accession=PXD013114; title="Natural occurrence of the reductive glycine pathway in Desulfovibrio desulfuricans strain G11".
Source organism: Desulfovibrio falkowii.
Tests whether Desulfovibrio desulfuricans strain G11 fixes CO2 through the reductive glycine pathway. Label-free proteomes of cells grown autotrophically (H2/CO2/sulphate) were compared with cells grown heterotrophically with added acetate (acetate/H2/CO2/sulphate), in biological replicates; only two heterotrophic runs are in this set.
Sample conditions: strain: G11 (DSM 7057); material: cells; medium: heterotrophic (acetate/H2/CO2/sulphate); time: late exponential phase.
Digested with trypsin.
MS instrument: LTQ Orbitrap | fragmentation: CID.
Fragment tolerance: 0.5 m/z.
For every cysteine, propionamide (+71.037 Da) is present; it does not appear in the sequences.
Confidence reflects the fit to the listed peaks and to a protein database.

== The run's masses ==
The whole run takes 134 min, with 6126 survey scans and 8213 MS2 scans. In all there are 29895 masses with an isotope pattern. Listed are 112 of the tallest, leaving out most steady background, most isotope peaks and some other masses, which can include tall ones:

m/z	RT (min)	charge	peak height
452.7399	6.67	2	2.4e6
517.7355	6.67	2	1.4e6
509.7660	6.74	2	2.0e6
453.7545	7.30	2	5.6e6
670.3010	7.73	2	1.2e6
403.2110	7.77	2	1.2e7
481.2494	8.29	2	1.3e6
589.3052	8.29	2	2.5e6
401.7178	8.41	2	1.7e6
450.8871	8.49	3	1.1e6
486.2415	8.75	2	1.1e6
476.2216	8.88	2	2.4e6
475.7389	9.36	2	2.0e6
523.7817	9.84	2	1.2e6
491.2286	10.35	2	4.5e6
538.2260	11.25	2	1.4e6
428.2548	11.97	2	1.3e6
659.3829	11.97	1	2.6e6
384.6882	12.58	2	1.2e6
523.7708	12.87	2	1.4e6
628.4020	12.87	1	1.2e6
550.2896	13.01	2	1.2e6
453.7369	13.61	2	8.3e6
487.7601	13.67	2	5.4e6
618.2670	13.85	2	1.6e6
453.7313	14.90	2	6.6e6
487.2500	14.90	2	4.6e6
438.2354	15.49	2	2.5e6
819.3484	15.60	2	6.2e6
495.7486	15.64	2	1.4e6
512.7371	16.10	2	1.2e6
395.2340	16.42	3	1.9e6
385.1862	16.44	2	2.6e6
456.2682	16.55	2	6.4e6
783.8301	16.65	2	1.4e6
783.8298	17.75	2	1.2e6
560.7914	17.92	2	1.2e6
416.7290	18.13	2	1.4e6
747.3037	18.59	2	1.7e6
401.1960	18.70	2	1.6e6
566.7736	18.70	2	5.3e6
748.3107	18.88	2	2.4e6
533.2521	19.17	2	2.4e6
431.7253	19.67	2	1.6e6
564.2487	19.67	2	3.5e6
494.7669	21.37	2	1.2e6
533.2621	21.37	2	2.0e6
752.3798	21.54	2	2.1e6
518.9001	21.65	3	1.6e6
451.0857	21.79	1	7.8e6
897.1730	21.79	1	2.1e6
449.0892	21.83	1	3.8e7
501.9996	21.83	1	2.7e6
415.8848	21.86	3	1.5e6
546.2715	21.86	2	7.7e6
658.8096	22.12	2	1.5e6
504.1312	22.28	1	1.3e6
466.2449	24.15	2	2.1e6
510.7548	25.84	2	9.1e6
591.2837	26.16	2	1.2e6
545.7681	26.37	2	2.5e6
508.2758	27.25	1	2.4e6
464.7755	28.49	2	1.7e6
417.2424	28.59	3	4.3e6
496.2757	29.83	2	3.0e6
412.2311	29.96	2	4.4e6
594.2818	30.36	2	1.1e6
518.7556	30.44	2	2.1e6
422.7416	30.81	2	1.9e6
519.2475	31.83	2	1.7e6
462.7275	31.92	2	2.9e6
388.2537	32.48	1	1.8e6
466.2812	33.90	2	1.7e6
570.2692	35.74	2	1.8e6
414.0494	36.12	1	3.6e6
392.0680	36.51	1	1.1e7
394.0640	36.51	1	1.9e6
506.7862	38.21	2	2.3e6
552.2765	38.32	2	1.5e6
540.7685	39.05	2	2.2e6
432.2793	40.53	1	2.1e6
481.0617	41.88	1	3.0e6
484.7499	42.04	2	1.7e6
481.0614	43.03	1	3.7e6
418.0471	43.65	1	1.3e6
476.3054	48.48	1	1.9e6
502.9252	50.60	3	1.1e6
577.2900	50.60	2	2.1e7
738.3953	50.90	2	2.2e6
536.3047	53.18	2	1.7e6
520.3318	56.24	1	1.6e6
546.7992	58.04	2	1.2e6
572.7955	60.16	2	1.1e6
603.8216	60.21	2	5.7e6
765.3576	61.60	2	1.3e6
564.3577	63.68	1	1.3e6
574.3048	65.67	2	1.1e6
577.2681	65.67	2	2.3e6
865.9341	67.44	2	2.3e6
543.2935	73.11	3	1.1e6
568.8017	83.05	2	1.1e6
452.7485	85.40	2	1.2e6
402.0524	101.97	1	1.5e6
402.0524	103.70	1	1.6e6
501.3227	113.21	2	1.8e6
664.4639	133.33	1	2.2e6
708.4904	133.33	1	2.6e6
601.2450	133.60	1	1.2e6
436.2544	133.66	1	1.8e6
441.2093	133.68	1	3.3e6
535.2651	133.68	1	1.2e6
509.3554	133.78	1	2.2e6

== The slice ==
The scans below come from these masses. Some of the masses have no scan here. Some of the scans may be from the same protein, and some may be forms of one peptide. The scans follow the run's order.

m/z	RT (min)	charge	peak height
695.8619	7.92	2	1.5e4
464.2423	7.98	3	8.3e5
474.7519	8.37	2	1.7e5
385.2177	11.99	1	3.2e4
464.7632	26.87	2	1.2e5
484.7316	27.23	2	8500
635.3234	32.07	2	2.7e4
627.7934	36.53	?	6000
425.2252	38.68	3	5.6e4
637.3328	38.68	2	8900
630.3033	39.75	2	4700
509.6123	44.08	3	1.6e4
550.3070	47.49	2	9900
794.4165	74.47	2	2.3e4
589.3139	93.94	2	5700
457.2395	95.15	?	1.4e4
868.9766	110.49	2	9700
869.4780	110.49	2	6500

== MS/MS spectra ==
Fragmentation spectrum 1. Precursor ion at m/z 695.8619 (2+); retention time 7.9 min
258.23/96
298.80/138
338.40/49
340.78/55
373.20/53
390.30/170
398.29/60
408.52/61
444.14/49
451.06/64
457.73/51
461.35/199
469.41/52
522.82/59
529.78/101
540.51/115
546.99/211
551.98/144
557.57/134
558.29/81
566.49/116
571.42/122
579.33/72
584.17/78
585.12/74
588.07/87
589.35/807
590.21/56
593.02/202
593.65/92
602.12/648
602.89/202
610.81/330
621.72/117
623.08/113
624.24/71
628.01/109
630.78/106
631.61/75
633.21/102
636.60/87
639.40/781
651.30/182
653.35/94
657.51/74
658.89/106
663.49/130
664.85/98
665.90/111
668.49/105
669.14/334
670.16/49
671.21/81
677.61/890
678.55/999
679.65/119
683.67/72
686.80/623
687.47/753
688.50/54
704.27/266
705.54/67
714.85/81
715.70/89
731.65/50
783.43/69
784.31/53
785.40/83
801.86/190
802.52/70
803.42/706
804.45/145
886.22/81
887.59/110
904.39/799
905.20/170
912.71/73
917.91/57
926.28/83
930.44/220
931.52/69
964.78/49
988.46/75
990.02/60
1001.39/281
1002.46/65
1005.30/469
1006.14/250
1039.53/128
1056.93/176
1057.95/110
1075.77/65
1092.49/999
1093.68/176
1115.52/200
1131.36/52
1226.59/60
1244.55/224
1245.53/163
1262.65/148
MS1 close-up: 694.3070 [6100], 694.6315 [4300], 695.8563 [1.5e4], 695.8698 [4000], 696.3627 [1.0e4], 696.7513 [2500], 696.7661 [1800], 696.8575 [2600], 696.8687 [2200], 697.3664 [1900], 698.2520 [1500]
Labelled peaks: [(373.20, "y3-NH3"), (444.14, "y4-NH3"), (546.99, "y10++"), (589.35, "y5"), (590.21, "y5 isotope"), (610.81, "y11++"), (639.40, "y12++"), (686.80, "p-H2O++"), (704.27, "y6"), (785.40, "y7-H2O or b8-NH3"), (803.42, "y7"), (804.45, "y7 isotope"), (904.39, "y8"), (905.20, "y8 isotope"), (930.44, "b9"), (931.52, "b9 isotope"), (988.46, "y9-NH3"), (1001.39, "b10"), (1002.46, "b10 isotope"), (1005.30, "y9"), (1006.14, "y9 isotope"), (1092.49, "y10"), (1093.68, "y10 isotope"), (1115.52, "b11"), (1226.59, "b12-H2O"), (1244.55, "b12"), (1245.53, "b12 isotope")]
Sequences that fit:
1. LGQSTTVDKANEK (99%)
Source protein: Large ribosomal subunit protein bL35 (rpmI, A0ABQ0EA72)

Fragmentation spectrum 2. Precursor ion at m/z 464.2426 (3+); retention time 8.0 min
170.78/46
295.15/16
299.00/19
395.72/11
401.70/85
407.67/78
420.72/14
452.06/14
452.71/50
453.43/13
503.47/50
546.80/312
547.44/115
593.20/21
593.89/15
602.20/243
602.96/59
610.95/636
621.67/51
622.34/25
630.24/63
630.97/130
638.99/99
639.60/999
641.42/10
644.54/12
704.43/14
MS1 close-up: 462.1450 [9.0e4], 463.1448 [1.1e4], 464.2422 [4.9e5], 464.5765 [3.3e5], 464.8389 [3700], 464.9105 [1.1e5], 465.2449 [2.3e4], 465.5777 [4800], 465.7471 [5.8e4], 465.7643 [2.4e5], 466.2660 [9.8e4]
Same neutral mass as scan 1, at another charge and at about the same time. Shared peaks include scan 1's y10++, y11++ and y12++.
Labelled peaks: [(170.78, "b2"), (401.70, "b8++"), (407.67, "y11+++"), (452.71, "y8++"), (503.47, "y9++"), (546.80, "y10++"), (602.20, "y11-NH3++ or y11-H2O++"), (610.95, "y11++"), (630.24, "y12-H2O++"), (639.60, "y12++")]
Sequences that fit:
1. LGQSTTVDKANEK (99%)
Source protein: Large ribosomal subunit protein bL35 (rpmI, A0ABQ0EA72)

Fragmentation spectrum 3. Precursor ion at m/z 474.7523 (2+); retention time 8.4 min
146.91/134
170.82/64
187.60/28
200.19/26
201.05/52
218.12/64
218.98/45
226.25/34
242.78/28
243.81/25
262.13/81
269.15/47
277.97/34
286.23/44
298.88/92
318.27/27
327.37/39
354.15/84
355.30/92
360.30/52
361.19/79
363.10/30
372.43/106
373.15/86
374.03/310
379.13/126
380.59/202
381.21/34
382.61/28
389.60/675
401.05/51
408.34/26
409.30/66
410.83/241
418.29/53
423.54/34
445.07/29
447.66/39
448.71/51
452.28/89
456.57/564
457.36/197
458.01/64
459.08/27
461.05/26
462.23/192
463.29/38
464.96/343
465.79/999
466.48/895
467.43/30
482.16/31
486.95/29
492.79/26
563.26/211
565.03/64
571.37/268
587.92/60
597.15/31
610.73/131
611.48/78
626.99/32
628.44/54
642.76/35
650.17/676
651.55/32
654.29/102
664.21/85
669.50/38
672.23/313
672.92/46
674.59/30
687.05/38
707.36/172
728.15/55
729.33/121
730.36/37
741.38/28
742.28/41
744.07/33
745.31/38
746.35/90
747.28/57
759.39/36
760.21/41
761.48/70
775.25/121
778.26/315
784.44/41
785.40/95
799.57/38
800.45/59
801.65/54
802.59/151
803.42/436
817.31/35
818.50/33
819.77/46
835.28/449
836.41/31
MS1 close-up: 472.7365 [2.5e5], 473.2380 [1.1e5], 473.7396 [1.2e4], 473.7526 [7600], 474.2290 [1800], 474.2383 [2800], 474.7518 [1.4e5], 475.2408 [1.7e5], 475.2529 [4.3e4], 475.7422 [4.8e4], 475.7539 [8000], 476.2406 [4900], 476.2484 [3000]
Compared with scan 1, the neutral mass is about 442.22 Da lighter. Moved by the same mass: scan 1's y5 to 146.91 (y1 here), y6 to 262.13 (y2 here), y7 to 361.19 (y3 here), y8 to 462.23 (y4 here), y9 to 563.26 (y5 here).
Labelled peaks: [(146.91, "y1"), (262.13, "y2"), (298.88, "b3"), (361.19, "y3"), (389.60, "y7++"), (462.23, "y4"), (463.29, "y4 isotope"), (465.79, "p-H2O++"), (466.48, "p-NH3++"), (563.26, "y5"), (650.17, "y6"), (778.26, "y7"), (817.31, "y8-H2O"), (835.28, "y8"), (836.41, "y8 isotope")]
Sequences that fit:
1. LGQSTTVDK (99%)
Source protein: Large ribosomal subunit protein bL35 (rpmI, A0ABQ0EA72)

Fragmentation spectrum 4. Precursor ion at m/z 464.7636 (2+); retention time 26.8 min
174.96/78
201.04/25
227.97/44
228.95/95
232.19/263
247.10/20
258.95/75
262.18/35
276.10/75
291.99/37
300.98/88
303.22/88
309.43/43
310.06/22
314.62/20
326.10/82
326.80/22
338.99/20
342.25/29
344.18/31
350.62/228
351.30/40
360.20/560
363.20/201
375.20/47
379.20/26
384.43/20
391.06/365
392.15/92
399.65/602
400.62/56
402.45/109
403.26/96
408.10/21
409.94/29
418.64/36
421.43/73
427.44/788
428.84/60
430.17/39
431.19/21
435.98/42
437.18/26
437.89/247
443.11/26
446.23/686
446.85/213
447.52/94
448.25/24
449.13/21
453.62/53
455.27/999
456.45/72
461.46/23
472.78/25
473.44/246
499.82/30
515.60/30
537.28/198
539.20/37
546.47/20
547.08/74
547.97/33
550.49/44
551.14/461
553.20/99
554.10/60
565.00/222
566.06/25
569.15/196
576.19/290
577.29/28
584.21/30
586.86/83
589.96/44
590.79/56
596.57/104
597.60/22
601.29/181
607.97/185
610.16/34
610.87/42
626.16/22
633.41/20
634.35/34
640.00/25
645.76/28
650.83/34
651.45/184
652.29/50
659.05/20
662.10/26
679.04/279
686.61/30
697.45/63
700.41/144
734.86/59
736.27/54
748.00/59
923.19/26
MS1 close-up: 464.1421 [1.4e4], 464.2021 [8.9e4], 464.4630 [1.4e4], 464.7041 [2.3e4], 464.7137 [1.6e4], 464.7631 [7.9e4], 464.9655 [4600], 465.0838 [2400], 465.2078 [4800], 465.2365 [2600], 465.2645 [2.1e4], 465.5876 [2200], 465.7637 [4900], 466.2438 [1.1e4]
Labelled peaks: [(201.04, "a2"), (232.19, "y2"), (303.22, "y3"), (350.62, "y7++"), (360.20, "y4"), (601.29, "y6"), (697.45, "b7"), (700.41, "y7")]
Sequences that fit:
1. EVVQLGAGR (99%)
Source protein: Pitrilysin family protein (Defa_13450, A0ABQ0E868)

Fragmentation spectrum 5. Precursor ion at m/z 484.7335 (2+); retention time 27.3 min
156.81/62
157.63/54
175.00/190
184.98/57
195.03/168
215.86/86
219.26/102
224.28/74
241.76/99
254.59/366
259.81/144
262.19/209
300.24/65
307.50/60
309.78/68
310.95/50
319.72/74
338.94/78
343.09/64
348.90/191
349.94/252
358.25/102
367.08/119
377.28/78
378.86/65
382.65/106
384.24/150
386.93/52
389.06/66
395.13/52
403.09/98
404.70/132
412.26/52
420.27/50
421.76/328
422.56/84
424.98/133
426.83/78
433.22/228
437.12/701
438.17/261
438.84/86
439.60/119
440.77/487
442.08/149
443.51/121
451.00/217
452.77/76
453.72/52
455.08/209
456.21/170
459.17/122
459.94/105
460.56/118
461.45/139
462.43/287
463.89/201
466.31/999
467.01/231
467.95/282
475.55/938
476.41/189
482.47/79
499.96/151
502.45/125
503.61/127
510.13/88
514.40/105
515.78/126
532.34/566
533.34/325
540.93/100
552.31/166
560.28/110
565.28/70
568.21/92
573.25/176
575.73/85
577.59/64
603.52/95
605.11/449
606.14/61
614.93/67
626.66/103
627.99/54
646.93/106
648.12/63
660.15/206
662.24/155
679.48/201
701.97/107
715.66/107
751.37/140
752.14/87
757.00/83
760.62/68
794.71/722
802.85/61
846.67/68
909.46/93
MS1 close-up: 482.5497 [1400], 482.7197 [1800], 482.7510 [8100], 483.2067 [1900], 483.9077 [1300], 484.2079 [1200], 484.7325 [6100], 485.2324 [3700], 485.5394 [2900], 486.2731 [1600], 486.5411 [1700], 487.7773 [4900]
Labelled peaks: [(420.27, "y3-NH3"), (437.12, "y3"), (438.17, "y3 isotope"), (475.55, "p-H2O++"), (514.40, "b4-H2O"), (532.34, "b4"), (552.31, "y4"), (679.48, "b5")]
Sequences that fit:
1. RPYDFDR (95%)
Source protein: Pitrilysin family protein (Defa_13450, A0ABQ0E868)

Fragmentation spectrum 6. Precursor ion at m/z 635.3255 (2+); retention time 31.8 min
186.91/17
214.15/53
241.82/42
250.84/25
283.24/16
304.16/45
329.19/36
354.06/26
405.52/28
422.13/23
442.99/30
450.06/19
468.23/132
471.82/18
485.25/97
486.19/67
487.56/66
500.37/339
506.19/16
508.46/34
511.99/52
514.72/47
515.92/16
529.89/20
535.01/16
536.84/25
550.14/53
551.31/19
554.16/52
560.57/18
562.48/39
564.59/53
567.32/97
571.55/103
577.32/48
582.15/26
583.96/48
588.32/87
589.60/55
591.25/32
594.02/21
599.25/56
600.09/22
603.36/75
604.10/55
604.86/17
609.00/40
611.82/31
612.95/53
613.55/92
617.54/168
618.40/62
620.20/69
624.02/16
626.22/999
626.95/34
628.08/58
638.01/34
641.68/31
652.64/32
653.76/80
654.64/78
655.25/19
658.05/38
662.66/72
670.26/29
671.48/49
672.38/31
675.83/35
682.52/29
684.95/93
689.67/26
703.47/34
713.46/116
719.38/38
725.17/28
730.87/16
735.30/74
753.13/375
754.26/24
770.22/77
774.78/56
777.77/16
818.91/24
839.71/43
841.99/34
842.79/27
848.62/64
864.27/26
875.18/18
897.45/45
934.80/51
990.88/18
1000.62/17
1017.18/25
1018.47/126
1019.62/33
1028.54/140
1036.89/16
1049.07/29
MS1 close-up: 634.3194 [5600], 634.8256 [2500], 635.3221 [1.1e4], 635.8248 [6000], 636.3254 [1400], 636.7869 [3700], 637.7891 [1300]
Labelled peaks: [(214.15, "a2"), (304.16, "y2"), (500.37, "y4"), (571.55, "y10++"), (626.22, "p-H2O++"), (671.48, "b6"), (713.46, "y6"), (1028.54, "y9")]
Sequences that fit:
1. QLEGENVPVER (99%)
Source protein: Lipoprotein (Defa_11910, A0ABQ0E7F3)

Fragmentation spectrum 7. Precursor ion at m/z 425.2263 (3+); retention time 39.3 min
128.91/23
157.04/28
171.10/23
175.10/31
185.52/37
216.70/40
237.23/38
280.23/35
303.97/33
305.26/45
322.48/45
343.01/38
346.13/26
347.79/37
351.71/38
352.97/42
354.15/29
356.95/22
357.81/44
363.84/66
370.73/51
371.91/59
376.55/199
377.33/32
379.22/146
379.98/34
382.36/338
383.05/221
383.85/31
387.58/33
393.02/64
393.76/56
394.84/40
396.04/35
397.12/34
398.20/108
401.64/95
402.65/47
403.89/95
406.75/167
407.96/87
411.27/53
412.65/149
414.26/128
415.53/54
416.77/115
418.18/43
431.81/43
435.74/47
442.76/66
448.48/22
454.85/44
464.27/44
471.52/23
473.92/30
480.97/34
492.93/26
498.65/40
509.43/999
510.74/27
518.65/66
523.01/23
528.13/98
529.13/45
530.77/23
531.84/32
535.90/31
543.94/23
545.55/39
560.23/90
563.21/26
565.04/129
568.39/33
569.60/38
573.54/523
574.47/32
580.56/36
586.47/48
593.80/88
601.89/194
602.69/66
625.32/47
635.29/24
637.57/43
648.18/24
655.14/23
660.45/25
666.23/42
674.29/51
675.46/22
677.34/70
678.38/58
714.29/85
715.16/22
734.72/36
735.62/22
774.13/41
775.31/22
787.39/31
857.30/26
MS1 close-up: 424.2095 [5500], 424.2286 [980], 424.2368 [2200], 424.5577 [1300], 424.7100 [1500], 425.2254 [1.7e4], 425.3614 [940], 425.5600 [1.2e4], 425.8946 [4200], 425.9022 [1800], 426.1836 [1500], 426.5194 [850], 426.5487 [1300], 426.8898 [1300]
Labelled peaks: [(128.91, "b2"), (303.97, "y2"), (382.36, "y9+++"), (401.64, "y10+++"), (403.89, "b4"), (509.43, "y8++"), (560.23, "b5"), (573.54, "y9++"), (601.89, "y10++"), (714.29, "y6"), (715.16, "y6 isotope"), (857.30, "b8")]
Sequences that fit:
1. AGQFRPEAIER (99%)
Source protein: Pitrilysin family protein (Defa_13450, A0ABQ0E868)

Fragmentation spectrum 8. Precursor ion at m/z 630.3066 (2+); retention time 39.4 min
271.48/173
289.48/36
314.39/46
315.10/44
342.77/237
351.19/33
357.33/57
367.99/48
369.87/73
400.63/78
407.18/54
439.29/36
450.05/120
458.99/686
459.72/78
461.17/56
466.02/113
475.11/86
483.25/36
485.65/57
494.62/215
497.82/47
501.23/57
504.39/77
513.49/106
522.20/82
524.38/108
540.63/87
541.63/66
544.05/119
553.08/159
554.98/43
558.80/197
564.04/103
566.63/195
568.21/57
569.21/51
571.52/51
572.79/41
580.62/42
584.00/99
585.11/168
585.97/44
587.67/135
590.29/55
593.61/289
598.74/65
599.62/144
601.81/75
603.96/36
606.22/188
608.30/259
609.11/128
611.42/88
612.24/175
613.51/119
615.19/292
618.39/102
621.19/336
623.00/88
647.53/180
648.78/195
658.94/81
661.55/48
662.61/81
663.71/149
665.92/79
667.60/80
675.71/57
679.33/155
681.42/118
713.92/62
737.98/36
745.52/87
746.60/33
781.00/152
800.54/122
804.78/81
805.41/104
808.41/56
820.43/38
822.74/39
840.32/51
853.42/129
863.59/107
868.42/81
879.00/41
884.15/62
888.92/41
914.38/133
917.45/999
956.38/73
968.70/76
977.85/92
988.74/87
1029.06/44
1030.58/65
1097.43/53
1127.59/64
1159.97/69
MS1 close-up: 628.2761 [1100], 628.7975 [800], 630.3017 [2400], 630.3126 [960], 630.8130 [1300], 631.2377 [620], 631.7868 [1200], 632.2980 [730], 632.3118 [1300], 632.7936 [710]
Labelled peaks: [(315.10, "a4"), (407.18, "y3"), (458.99, "y8++"), (522.20, "y4"), (568.21, "b6"), (621.19, "p-H2O++"), (820.43, "y7"), (853.42, "b9"), (917.45, "y8")]
Sequences that fit:
1. GDVAPQVADTMR (99%)
Source protein: Tryptophan synthase alpha chain (trpA, A0ABQ0E6H0)

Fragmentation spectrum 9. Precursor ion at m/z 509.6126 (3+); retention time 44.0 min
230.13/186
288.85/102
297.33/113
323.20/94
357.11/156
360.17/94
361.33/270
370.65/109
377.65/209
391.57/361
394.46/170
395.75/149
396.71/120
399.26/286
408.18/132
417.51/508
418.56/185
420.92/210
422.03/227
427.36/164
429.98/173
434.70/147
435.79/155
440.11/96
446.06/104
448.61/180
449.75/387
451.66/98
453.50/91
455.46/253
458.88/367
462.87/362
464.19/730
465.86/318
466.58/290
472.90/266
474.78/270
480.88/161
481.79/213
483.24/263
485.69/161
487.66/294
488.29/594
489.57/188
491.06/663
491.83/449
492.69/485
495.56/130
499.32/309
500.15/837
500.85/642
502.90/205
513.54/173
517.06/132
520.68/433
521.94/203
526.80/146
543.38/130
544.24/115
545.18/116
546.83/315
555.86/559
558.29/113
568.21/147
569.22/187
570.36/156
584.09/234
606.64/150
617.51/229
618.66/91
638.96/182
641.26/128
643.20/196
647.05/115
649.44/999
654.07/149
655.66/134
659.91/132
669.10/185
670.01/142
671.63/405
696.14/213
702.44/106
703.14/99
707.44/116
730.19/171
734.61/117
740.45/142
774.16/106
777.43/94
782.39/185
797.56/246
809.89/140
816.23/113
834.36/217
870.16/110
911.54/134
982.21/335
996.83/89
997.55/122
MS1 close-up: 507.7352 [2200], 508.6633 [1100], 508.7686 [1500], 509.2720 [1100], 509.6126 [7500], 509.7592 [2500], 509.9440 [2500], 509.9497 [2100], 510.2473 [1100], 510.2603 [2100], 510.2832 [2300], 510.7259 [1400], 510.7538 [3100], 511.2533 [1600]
Labelled peaks: [(230.13, "b2"), (360.17, "y3"), (399.26, "b8++ or y4-H2O"), (417.51, "y4"), (418.56, "y4 isotope"), (429.98, "y8++"), (488.29, "y5"), (500.85, "y10++"), (520.68, "b10++"), (555.86, "b11++"), (649.44, "y13++"), (797.56, "b8")]
Sequences that fit:
1. TKPLSAAQLEAGANR (99%)
Source protein: Pitrilysin family protein (Defa_13450, A0ABQ0E868)

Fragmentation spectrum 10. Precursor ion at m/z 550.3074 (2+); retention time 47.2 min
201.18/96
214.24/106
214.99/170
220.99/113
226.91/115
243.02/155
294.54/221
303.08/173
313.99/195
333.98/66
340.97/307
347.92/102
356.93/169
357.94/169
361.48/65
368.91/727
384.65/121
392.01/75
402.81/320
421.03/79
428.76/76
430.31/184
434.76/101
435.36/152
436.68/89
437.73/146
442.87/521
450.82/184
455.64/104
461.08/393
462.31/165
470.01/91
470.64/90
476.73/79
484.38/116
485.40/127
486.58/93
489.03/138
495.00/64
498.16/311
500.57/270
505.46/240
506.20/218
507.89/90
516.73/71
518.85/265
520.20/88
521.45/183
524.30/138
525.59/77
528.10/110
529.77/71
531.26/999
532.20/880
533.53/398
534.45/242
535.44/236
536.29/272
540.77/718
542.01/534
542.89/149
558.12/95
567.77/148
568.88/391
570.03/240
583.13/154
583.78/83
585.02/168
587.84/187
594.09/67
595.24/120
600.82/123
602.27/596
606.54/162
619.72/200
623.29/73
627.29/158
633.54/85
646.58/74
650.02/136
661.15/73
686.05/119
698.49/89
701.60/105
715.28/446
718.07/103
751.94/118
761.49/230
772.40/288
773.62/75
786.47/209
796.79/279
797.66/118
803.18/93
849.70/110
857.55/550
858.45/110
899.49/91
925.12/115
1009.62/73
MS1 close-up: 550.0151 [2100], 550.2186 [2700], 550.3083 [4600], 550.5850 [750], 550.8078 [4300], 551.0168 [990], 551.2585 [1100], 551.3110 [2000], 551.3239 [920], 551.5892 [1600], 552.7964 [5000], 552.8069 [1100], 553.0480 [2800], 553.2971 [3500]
Labelled peaks: [(214.99, "a2"), (243.02, "b2"), (303.08, "y2"), (313.99, "b3"), (498.16, "b5"), (531.26, "y4"), (602.27, "y5"), (715.28, "y6"), (786.47, "y7"), (857.55, "y8"), (858.45, "y8 isotope")]
Sequences that fit:
1. LEAALAEVQR (99%)
Source protein: Sensor histidine kinase (Defa_17210, A0ABQ0E989)

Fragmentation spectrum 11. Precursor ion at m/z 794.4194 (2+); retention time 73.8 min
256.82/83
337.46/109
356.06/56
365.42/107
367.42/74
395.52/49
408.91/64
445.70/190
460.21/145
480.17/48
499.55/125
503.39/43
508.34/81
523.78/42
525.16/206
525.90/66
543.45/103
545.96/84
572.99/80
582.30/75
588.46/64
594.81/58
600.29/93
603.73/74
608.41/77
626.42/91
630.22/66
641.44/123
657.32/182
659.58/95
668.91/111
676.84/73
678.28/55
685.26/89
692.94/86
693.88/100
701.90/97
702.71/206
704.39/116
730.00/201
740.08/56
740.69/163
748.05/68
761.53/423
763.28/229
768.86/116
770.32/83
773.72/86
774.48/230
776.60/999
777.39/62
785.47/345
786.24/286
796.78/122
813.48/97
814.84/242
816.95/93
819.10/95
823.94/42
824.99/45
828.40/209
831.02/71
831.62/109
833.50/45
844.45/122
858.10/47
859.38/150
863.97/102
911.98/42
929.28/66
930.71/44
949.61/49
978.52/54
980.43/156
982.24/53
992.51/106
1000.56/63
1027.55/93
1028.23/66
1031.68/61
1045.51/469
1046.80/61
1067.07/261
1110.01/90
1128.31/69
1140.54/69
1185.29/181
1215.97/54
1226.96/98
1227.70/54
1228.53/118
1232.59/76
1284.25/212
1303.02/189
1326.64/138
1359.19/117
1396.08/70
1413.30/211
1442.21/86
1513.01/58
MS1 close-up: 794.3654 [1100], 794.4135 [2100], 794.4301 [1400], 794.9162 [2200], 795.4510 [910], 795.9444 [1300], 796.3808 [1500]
Labelled peaks: [(460.21, "y4"), (525.16, "b6-H2O"), (543.45, "b6"), (582.30, "b7-H2O"), (588.46, "y5"), (600.29, "b7"), (608.41, "y12++"), (774.48, "y7"), (785.47, "p-H2O++"), (929.28, "b10"), (1000.56, "b11"), (1027.55, "y10-H2O"), (1045.51, "y10"), (1140.54, "y11-H2O")]
Sequences that fit:
1. ALTSGIGTLDAQGVER (99%)
Source protein: Pitrilysin family protein (Defa_13450, A0ABQ0E868)

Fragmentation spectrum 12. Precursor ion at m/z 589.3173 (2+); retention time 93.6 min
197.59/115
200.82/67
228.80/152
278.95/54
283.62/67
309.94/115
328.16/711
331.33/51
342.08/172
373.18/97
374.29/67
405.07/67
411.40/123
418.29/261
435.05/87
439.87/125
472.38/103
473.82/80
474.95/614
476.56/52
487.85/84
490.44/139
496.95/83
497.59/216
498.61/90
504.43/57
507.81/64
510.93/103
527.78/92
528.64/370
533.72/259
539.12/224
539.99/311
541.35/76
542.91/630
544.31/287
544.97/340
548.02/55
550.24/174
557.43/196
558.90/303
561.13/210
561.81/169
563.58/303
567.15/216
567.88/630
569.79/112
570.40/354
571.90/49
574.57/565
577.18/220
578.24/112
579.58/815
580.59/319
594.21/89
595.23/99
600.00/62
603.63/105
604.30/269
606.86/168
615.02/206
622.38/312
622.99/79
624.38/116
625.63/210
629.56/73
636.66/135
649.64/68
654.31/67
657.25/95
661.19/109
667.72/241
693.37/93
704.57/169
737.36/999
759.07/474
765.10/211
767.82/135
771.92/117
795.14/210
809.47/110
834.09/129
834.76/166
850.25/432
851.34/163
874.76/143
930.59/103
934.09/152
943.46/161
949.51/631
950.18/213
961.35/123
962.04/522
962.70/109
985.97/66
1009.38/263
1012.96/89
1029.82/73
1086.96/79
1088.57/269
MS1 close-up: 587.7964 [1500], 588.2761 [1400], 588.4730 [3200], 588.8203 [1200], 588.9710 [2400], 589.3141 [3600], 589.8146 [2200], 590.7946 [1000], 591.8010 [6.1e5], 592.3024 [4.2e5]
Labelled peaks: [(328.16, "b3"), (539.99, "y9++"), (604.30, "b5"), (737.36, "y6"), (850.25, "y7"), (851.34, "y7 isotope"), (949.51, "y8")]
Sequences that fit:
1. VEVIYGPWSK (98%)
Source protein: Pitrilysin family protein (Defa_13450, A0ABQ0E868)

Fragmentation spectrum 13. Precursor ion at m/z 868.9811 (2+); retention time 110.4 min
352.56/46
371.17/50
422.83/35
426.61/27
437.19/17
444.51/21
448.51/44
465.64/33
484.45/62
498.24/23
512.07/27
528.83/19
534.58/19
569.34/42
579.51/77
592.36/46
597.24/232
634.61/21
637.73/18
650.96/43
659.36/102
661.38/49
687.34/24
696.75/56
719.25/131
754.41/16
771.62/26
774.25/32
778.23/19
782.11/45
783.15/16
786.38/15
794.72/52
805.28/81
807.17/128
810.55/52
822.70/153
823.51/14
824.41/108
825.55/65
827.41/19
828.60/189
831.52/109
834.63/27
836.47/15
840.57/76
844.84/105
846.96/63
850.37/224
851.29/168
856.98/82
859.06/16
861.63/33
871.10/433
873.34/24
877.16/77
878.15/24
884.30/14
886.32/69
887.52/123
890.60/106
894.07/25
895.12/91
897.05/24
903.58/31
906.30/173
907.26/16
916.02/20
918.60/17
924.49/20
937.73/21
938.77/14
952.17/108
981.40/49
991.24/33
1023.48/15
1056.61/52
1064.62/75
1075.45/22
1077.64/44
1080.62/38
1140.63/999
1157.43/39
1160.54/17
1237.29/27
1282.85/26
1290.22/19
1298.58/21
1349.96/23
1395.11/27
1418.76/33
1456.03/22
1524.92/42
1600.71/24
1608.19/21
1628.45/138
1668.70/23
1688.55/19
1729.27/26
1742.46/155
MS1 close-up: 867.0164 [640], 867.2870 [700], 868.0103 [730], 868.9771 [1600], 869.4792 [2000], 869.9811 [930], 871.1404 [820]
Labelled peaks: [(371.17, "b4"), (465.64, "y9++"), (569.34, "a6"), (597.24, "b6"), (719.25, "y14++"), (774.25, "y7"), (807.17, "b8"), (831.52, "y8"), (906.30, "b9"), (907.26, "b9 isotope"), (1140.63, "y11"), (1157.43, "b12-NH3")]
Sequences that fit:
1. EGIALIPLVGPNTSAER (95%)
Source protein: Tryptophan synthase alpha chain (trpA, A0ABQ0E6H0)

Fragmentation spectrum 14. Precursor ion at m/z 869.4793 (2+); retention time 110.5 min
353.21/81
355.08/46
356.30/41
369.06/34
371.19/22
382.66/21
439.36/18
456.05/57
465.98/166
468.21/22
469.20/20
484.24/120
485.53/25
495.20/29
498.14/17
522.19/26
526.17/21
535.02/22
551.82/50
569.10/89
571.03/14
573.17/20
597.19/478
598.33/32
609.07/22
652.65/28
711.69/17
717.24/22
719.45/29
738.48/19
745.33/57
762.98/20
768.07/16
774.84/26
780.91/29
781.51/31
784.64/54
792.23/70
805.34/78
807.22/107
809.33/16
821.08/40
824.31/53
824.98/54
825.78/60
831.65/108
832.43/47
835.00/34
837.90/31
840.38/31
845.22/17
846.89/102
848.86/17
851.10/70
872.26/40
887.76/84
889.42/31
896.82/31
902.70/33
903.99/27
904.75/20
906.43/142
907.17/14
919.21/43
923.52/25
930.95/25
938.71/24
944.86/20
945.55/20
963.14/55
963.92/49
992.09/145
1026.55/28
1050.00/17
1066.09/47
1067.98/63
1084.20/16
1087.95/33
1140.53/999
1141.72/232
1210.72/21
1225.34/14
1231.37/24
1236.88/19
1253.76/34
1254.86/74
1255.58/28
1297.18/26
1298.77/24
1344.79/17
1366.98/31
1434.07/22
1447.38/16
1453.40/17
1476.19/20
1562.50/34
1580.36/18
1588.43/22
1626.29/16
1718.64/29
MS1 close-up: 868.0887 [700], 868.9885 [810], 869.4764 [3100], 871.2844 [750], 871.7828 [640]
Labelled peaks: [(353.21, "b4-H2O"), (371.19, "b4"), (465.98, "b5-H2O or y9++"), (484.24, "b5"), (569.10, "a6"), (597.19, "b6"), (598.33, "b6 isotope"), (807.22, "b8"), (906.43, "b9"), (1140.53, "y11"), (1141.72, "y11 isotope")]
Sequences that fit:
1. EGIALIPLVGPNTSAER picked at isotope +1 (99%)
Source protein: Tryptophan synthase alpha chain (trpA, A0ABQ0E6H0)

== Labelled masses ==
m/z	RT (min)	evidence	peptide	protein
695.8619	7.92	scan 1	LGQSTTVDKANEK	rpmI
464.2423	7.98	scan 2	LGQSTTVDKANEK	rpmI
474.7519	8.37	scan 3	LGQSTTVDK	rpmI
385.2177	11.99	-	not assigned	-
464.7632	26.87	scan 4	EVVQLGAGR	Pitrilysin family protein (A0ABQ0E868)
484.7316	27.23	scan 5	RPYDFDR	Pitrilysin family protein (A0ABQ0E868)
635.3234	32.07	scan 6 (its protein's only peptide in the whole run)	QLEGENVPVER	Lipoprotein (A0ABQ0E7F3) (rests on one peptide)
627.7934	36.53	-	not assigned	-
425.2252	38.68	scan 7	AGQFRPEAIER	Pitrilysin family protein (A0ABQ0E868)
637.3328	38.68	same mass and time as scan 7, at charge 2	AGQFRPEAIER	Pitrilysin family protein (A0ABQ0E868)
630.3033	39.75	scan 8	GDVAPQVADTMR	trpA
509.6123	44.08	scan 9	TKPLSAAQLEAGANR	Pitrilysin family protein (A0ABQ0E868)
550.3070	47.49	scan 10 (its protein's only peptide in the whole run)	LEAALAEVQR	Sensor histidine kinase (A0ABQ0E989) (rests on one peptide)
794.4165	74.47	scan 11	ALTSGIGTLDAQGVER	Pitrilysin family protein (A0ABQ0E868)
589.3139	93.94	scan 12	VEVIYGPWSK	Pitrilysin family protein (A0ABQ0E868)
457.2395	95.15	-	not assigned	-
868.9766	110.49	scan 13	EGIALIPLVGPNTSAER	trpA
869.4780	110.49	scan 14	EGIALIPLVGPNTSAER picked at isotope +1	trpA

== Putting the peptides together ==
- Scans 1, 2 and 3: 2 peptides of Large ribosomal subunit protein bL35 (rpmI, A0ABQ0EA72). These scans cover residues 44-56 of its 65 residues.
- Scans 4, 5, 7, 9, 11 and 12: 6 peptides of Pitrilysin family protein (Defa_13450, A0ABQ0E868). These scans cover residues 263-272, 361-371, 478-486, 526-541, 797-811 and 838-844 of its 878 residues.
- Scans 8, 13 and 14: 2 peptides of Tryptophan synthase alpha chain (trpA, A0ABQ0E6H0). These scans cover residues 145-161 and 186-197 of its 255 residues.